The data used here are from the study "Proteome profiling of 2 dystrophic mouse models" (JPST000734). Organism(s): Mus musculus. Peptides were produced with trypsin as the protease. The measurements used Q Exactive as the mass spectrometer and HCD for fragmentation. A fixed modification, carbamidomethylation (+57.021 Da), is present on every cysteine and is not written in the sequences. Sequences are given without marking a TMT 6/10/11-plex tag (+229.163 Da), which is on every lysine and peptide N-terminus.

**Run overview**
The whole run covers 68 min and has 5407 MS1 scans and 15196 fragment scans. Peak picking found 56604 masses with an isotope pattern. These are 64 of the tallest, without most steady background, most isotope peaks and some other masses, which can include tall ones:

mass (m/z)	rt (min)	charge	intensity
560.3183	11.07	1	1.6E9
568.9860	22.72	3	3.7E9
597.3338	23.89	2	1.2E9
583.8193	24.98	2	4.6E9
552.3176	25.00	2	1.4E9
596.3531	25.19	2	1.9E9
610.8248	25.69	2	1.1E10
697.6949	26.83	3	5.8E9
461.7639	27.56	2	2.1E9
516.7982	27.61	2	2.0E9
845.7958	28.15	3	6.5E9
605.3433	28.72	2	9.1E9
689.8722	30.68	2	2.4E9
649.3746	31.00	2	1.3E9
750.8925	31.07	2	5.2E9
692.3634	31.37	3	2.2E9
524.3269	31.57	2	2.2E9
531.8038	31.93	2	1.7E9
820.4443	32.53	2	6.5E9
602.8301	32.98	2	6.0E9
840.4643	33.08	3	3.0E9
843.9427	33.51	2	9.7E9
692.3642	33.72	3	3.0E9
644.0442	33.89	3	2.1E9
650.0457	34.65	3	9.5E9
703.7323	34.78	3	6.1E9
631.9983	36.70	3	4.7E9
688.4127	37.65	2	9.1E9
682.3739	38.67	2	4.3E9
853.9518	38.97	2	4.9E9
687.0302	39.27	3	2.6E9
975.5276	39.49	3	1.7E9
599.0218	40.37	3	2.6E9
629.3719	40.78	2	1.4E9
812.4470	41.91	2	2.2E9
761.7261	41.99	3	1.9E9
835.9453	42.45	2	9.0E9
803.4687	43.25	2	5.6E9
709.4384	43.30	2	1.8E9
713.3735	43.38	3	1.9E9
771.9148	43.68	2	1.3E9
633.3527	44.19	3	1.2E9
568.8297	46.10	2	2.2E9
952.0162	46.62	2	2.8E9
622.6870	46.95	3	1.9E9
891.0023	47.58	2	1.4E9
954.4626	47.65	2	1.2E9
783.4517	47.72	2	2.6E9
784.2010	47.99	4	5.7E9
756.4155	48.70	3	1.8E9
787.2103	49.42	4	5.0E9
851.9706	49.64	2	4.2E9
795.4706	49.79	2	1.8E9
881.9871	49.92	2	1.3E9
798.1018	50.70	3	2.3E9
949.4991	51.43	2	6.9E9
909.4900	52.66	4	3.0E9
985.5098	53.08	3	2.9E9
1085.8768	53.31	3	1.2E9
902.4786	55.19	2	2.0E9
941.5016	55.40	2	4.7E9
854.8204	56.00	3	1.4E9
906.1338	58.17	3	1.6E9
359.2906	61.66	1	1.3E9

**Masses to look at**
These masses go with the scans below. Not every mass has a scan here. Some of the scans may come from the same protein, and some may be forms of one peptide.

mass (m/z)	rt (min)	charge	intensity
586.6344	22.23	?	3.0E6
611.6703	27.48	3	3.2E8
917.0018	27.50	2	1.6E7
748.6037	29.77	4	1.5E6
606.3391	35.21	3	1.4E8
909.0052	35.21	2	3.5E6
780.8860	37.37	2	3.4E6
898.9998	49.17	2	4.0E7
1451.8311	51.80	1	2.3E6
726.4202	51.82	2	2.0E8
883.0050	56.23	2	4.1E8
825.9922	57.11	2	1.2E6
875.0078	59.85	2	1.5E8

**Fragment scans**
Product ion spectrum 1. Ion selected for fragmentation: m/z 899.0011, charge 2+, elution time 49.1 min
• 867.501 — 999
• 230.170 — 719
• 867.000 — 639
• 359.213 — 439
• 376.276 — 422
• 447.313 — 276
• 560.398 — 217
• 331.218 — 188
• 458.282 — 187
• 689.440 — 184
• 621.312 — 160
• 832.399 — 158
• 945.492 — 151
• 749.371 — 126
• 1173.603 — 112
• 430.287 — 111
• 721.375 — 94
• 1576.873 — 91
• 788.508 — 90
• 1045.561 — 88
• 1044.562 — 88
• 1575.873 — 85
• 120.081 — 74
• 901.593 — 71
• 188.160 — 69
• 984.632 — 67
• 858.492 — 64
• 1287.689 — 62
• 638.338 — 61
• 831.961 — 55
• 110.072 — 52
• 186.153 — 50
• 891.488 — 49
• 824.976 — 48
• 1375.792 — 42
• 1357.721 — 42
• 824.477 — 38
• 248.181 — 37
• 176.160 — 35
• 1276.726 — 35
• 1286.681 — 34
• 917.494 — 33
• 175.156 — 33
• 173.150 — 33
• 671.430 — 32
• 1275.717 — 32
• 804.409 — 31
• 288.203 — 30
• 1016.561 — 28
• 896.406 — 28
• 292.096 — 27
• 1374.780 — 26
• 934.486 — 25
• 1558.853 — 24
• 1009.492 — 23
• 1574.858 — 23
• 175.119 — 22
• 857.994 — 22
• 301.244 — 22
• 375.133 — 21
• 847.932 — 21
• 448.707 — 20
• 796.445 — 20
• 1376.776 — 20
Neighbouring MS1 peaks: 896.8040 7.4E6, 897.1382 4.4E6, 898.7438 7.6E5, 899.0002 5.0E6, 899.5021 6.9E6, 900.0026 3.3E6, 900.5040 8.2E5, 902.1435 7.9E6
Potential peptides:
#1 EVM(diox)QM(ox)LVELAK [fairly confident, 90%]
Source protein: Glucose-6-phosphate isomerase (Gpi, P06745)
Assignments:
376.276: y1
447.313: y2
560.398: y3
689.440: y4
788.508: y5
901.593: y6
359.213: b1
458.282: b2
621.312: b3
749.371: b4
896.406: b5
1009.492: b6
671.430: y4-H2O
984.632: y7-CH4SO
1275.717: y9-CH4SO
1374.780: y10-CH4SO
945.492: b6-CH4SO
1044.562: b7-CH4SO
1173.603: b8-CH4SO
1286.681: b9-CH4SO
1357.721: b10-CH4SO
331.218: a1
430.287: a2
721.375: a4
867.000: precursor-CH4SO 2+
230.170: intact tag
867.501: precursor-CH4SO 2+ isotope
1045.561: b7-CH4SO isotope
1276.726: y9-CH4SO isotope
1375.792: y10-CH4SO isotope

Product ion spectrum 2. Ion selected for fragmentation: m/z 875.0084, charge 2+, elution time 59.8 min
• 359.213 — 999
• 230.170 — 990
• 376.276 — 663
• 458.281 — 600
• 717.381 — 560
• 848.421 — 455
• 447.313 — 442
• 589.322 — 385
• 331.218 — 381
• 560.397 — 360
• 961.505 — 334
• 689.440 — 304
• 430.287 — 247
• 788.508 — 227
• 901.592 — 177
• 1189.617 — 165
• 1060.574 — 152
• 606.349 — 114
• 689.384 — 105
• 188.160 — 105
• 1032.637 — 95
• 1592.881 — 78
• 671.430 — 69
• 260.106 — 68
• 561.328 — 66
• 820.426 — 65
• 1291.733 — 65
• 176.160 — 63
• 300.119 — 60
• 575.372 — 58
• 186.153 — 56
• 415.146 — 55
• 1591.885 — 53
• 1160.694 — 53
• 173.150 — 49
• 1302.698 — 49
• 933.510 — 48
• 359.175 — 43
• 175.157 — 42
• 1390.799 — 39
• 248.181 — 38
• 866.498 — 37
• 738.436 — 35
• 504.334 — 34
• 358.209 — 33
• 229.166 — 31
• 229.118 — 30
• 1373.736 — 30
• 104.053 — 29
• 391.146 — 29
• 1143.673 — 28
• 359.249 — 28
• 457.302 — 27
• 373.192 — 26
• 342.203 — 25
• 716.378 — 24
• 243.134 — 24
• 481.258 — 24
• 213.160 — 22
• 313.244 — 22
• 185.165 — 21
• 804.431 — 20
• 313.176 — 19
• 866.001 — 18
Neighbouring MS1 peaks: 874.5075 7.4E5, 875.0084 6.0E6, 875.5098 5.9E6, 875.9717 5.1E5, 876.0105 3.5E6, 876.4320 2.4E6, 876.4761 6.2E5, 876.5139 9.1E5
Against scan 1, this peptide measures about 47.99 Da lighter. The peaks in common include scan 1's b1, b2, y1, y2, y3, y4, y5 and y6. Shifted by that mass: that scan's b5 to 848.421, b6 to 961.505.
Potential peptides:
#1 EVMQMLVELAK [confident, 99%]
Source protein: Glucose-6-phosphate isomerase (Gpi, P06745)
Assignments:
376.276: y1
447.313: y2
560.397: y3
689.440: y4
788.508: y5
901.592: y6
1032.637: y7
1160.694: y8
1291.733: y9
1390.799: y10
359.213: b1
458.281: b2
589.322: b3
717.381: b4
848.421: b5
961.505: b6
1060.574: b7
1189.617: b8
1302.698: b9
1373.736: b10
359.249: y1-NH3
671.430: y4-H2O
1143.673: y8-NH3
331.218: a1
430.287: a2
561.328: a3
689.384: a4
820.426: a5
933.510: a6
866.001: precursor-H2O 2+
866.498: precursor-NH3 2+
185.165: internal-LV-CO
213.160: internal-LV
229.118: internal-VE
243.134: internal-EL
260.106: internal-MQ
342.203: internal-LVE
359.175: internal-VMQ
373.192: internal-QML
391.146: internal-MQM
104.053: Imm-M
230.170: intact tag

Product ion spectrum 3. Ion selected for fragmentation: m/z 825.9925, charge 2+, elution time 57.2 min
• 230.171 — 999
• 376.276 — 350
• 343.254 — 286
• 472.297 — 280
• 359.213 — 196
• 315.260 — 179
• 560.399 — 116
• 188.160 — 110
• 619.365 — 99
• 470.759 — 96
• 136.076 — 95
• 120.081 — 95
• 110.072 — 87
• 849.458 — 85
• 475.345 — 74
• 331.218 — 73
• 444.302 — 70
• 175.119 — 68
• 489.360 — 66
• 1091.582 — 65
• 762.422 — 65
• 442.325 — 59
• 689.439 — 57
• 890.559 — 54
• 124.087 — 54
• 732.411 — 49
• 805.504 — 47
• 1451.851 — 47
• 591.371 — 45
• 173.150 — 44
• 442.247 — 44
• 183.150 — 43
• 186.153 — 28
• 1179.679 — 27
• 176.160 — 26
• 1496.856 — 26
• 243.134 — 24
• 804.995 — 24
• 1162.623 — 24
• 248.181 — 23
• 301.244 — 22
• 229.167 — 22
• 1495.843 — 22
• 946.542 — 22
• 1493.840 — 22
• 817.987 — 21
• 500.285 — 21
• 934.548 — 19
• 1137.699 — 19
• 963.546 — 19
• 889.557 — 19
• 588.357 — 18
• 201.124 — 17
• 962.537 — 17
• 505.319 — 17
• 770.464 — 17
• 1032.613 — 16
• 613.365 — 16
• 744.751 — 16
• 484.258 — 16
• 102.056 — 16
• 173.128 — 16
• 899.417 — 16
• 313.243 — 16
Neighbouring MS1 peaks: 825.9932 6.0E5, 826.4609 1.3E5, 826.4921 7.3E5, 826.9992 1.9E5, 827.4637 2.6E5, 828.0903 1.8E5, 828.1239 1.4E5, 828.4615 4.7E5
Potential peptides:
#1 LEFE(me)SLEALK [fairly confident, 90%]
Source protein: Anoctamin-10 (Ano10, Q8BH79)
Assignments:
376.276: y1
489.360: y2
560.399: y3
689.439: y4
889.557: y6
1032.613: y7
1179.679: y8
343.254: b1
472.297: b2
619.365: b3
762.422: b4
849.458: b5
962.537: b6
1091.582: b7
1162.623: b8
315.260: a1
444.302: a2
591.371: a3
934.548: a6
173.128: internal-SL-CO
201.124: internal-SL
243.134: internal-LE
102.056: Imm-E
120.081: Imm-F
230.171: intact tag
963.546: b6 isotope

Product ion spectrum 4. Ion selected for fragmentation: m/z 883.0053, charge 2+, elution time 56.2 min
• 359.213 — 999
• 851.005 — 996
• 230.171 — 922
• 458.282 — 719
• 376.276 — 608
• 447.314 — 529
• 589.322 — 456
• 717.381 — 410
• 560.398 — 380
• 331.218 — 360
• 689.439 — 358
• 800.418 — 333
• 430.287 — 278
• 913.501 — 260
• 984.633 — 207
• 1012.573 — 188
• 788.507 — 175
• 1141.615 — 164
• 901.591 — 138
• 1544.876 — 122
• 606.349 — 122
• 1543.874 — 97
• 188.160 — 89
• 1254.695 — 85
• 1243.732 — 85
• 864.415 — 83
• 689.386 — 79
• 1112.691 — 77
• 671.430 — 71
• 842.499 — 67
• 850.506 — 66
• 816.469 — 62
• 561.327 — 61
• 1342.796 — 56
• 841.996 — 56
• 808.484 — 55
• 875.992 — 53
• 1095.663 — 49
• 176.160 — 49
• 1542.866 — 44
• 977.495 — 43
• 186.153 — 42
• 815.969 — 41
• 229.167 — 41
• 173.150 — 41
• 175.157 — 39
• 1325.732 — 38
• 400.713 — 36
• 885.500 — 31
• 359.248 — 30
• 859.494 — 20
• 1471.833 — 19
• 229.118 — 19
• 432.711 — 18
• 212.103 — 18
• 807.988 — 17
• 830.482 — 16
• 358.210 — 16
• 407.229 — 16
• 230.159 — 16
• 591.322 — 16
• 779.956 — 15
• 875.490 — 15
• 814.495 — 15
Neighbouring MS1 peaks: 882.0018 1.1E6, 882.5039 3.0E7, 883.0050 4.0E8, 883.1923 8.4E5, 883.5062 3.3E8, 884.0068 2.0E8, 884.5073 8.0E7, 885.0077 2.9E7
Against scan 2, this peptide measures about 15.99 Da heavier. The peaks in common include that scan's b3, b4, y1, y2, y3, y4, y5 and y6. Moved by the same mass: that scan's b5 to 864.415, b6 to 977.495.
Potential peptides:
#1 EVMQM(ox)LVELAK [confident, 99%]
Source protein: Glucose-6-phosphate isomerase (Gpi, P06745)
Assignments:
376.276: y1
447.314: y2
560.398: y3
689.439: y4
788.507: y5
901.591: y6
359.213: b1
458.282: b2
589.322: b3
717.381: b4
864.415: b5
977.495: b6
359.248: y1-NH3
671.430: y4-H2O
984.633: y7-CH4SO
1112.691: y8-CH4SO
1243.732: y9-CH4SO
1342.796: y10-CH4SO
800.418: b5-CH4SO
913.501: b6-CH4SO
1012.573: b7-CH4SO
1141.615: b8-CH4SO
1254.695: b9-CH4SO
1325.732: b10-CH4SO
331.218: a1
430.287: a2
561.327: a3
689.386: a4
851.005: precursor-CH4SO 2+
229.118: internal-VE
230.171: intact tag

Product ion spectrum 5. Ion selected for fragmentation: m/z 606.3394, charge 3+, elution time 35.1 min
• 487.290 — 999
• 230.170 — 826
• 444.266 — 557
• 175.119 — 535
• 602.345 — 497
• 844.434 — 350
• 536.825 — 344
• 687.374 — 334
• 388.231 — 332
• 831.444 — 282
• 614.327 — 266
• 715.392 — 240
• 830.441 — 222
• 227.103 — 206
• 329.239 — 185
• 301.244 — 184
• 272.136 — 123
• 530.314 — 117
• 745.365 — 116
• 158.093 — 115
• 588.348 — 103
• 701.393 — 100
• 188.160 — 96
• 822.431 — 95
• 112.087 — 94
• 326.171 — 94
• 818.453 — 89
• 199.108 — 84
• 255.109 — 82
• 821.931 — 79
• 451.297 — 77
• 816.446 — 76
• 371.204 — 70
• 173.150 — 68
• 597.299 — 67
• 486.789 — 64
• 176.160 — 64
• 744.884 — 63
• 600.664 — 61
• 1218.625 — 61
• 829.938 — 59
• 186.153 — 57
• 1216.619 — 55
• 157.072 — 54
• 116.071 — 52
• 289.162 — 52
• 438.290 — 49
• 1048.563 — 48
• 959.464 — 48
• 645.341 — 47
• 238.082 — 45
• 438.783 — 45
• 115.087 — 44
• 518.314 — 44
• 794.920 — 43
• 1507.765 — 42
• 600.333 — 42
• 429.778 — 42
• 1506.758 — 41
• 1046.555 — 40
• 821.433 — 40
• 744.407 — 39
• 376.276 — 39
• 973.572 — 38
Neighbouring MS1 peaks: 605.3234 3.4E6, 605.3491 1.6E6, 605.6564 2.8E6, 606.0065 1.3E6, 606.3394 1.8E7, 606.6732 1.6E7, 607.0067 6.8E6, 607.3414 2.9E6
Potential peptides:
#1 VDGKDVMPEVNR [confident, 99%]
Source protein: Glucose-6-phosphate isomerase (Gpi, P06745)
Assignments:
175.119: y1
289.162: y2
388.231: y3
614.327: y5
745.365: y6
844.434: y7
959.464: y8
687.374: y10 2+
744.884: y11 2+
329.239: b1
444.266: b2
429.778: b4 2+
973.572: b5
487.290: b5 2+
536.825: b6 2+
602.345: b7 2+
715.392: b9 2+
158.093: y1-NH3
272.136: y2-NH3
371.204: y3-NH3
597.299: y5-NH3
301.244: a1
600.333: precursor-H2O 3+
600.664: precursor-NH3 3+
199.108: internal-PE-CO
227.103: internal-PE
326.171: internal-PEV
530.314: internal-DGK
645.341: internal-DGKD
112.087: Imm-R-NH3
230.170: intact tag

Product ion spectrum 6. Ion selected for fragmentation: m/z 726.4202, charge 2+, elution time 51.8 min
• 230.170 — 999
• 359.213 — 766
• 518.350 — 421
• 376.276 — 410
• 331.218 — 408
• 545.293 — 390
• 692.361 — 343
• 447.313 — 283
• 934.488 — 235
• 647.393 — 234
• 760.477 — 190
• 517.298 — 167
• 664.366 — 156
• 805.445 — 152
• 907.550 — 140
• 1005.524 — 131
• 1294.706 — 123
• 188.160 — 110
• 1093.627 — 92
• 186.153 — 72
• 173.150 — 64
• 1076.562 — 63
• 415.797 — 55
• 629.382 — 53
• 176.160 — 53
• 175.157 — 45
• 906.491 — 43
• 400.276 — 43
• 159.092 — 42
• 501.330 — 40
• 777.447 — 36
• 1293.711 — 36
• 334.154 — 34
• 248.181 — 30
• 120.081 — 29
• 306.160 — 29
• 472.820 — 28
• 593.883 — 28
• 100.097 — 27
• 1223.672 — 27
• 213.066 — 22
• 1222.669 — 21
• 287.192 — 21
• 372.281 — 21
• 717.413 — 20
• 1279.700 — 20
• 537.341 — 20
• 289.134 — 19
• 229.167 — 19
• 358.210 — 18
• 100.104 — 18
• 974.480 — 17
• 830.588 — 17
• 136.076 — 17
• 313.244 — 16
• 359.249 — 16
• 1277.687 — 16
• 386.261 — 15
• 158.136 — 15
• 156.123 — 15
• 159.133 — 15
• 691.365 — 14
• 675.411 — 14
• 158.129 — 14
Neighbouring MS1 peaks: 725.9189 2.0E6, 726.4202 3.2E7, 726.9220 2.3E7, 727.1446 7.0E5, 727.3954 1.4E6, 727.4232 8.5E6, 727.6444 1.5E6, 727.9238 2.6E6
Potential peptides:
#1 EWFLEAAK [confident, 99%]
Source protein: Glucose-6-phosphate isomerase (Gpi, P06745)
Assignments:
376.276: y1
447.313: y2
518.350: y3
647.393: y4
760.477: y5
907.550: y6
1093.627: y7
359.213: b1
545.293: b2
692.361: b3
805.445: b4
934.488: b5
1005.524: b6
1076.562: b7
359.249: y1-NH3
629.382: y4-H2O
331.218: a1
517.298: a2
664.366: a3
777.447: a4
906.491: a5
717.413: precursor-H2O 2+
306.160: internal-WF-CO
334.154: internal-WF
120.081: Imm-F
159.092: Imm-W
230.170: intact tag

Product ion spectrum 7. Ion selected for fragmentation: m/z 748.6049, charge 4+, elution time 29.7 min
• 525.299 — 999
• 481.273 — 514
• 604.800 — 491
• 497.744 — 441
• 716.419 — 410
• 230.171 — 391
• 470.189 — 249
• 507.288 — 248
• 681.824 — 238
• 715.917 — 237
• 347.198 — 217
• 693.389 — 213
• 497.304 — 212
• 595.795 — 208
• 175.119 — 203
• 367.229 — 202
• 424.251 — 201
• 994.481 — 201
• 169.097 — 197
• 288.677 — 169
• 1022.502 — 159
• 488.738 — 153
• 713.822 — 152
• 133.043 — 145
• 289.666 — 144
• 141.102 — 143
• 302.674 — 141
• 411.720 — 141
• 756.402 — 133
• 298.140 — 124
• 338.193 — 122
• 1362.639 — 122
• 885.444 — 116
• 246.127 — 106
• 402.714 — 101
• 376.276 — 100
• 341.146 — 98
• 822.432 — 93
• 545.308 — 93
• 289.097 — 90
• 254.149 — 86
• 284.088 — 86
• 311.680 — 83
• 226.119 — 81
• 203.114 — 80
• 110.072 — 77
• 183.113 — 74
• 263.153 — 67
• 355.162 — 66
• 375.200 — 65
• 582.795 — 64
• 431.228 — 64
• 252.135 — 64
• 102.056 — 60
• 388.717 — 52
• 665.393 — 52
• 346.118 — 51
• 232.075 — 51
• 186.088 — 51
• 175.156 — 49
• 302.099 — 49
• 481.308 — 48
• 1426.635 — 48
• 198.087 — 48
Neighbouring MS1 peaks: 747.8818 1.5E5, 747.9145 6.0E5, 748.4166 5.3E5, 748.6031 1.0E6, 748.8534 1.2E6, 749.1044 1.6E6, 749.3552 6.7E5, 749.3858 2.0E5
Potential peptides:
#1 HGTPAEGDLGGACLPQDHEM(ox)QGLAER [fairly confident, 90%]
Source protein: Serine/threonine-protein kinase D2 (Prkd2, Q8BZ03)
Assignments:
175.119: y1
375.200: y3
545.308: y5
1426.635: y12
713.822: y12 2+
367.229: b1
424.251: b2
525.299: b3
263.153: b3 2+
311.680: b4 2+
693.389: b5
347.198: b5 2+
822.432: b6
411.720: b6 2+
994.481: b8
497.744: b8 2+
582.795: b10 2+
756.402: y7-CH4SO
885.444: y8-CH4SO
1022.502: y9-CH4SO
1362.639: y12-CH4SO
681.824: y12-CH4SO 2+
507.288: b3-H2O
254.149: b3-H2O 2+
302.674: b4-H2O 2+
338.193: b5-H2O 2+
402.714: b6-H2O 2+
431.228: b7-H2O 2+
488.738: b8-H2O 2+
497.304: a3
665.393: a5
141.102: internal-PA-CO
169.097: internal-PA
186.088: internal-QG
226.119: internal-PQ
232.075: internal-AC
284.088: internal-EGD-H2O
289.097: internal-GAC
298.140: internal-PAE
302.099: internal-EGD
341.146: internal-PQD
346.118: internal-GGAC
355.162: internal-PAEG
470.189: internal-PAEGD
102.056: Imm-E
110.072: Imm-H
133.043: Imm-C(cam)
230.171: intact tag

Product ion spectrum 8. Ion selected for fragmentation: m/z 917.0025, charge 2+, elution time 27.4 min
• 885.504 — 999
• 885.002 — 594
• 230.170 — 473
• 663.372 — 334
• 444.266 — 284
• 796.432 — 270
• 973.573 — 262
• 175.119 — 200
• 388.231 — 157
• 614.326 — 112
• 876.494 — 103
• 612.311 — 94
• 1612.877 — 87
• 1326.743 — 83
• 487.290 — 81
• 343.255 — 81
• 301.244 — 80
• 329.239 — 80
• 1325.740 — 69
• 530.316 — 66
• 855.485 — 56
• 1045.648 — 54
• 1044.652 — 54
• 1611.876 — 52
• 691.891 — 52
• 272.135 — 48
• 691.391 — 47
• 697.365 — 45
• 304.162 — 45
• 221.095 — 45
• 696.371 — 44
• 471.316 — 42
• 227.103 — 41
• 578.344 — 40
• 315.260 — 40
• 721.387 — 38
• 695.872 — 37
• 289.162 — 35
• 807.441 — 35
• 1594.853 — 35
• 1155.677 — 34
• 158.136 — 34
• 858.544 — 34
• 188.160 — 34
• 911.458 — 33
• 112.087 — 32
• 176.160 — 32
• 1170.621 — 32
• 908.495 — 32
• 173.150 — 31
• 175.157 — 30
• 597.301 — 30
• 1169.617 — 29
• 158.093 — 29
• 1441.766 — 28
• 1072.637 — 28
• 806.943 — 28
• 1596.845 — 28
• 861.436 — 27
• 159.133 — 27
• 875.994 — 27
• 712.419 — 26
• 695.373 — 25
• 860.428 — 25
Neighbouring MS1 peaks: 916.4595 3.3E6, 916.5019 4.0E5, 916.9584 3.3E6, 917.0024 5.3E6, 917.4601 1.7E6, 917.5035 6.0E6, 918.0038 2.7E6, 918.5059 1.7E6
Relative to scan 5, this peptide measures about 15.99 Da heavier. The peaks in common include that scan's b1, b2, b5, y1, y2, y3 and y5. Shifted by that mass, divided by the ion's charge: scan 5's y7 to 860.428, y10 2+ to 695.373.
Potential peptides:
#1 VDGKDVM(ox)PEVNR [confident, 99%]
Source protein: Glucose-6-phosphate isomerase (Gpi, P06745)
Assignments:
175.119: y1
289.162: y2
388.231: y3
614.326: y5
860.428: y7
695.373: y10 2+
329.239: b1
444.266: b2
858.544: b4
973.573: b5
1072.637: b6
158.093: y1-NH3
272.135: y2-NH3
597.301: y5-NH3
697.365: y6-CH4SO
796.432: y7-CH4SO
911.458: y8-CH4SO
1325.740: y10-CH4SO
663.372: y10-CH4SO 2+
1155.677: b7-CH4SO
301.244: a1
1044.652: a6
885.002: precursor-CH4SO 2+
908.495: precursor-NH3 2+
530.316: internal-DGK
112.087: Imm-R-NH3
230.170: intact tag
695.872: y10 2+ isotope
696.371: y10 2+ 2nd isotope
861.436: y7 isotope
885.504: precursor-CH4SO 2+ isotope
1045.648: a6 isotope
1326.743: y10-CH4SO isotope

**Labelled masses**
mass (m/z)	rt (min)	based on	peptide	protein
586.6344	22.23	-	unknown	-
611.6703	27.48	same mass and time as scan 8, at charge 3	VDGKDVM(ox)PEVNR	Gpi
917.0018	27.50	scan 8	VDGKDVM(ox)PEVNR	Gpi
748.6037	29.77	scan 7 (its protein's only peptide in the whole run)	HGTPAEGDLGGACLPQDHEM(ox)QGLAER	Prkd2 (rests on one peptide)
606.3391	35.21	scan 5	VDGKDVMPEVNR	Gpi
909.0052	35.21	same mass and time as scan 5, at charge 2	VDGKDVMPEVNR	Gpi
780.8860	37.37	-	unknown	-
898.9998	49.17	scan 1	EVM(diox)QM(ox)LVELAK	Gpi
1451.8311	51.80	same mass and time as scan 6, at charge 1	EWFLEAAK	Gpi
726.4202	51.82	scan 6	EWFLEAAK	Gpi
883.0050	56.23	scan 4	EVMQM(ox)LVELAK	Gpi
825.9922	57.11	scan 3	LEFE(me)SLEALK	Ano10
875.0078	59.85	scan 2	EVMQMLVELAK	Gpi

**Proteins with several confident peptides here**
- Scans 1, 2, 4, 5, 6 and 8: 3 peptides of Glucose-6-phosphate isomerase (Gpi, P06745). These scans cover residues 63-73, 113-124 and 227-234 of its 558 residues.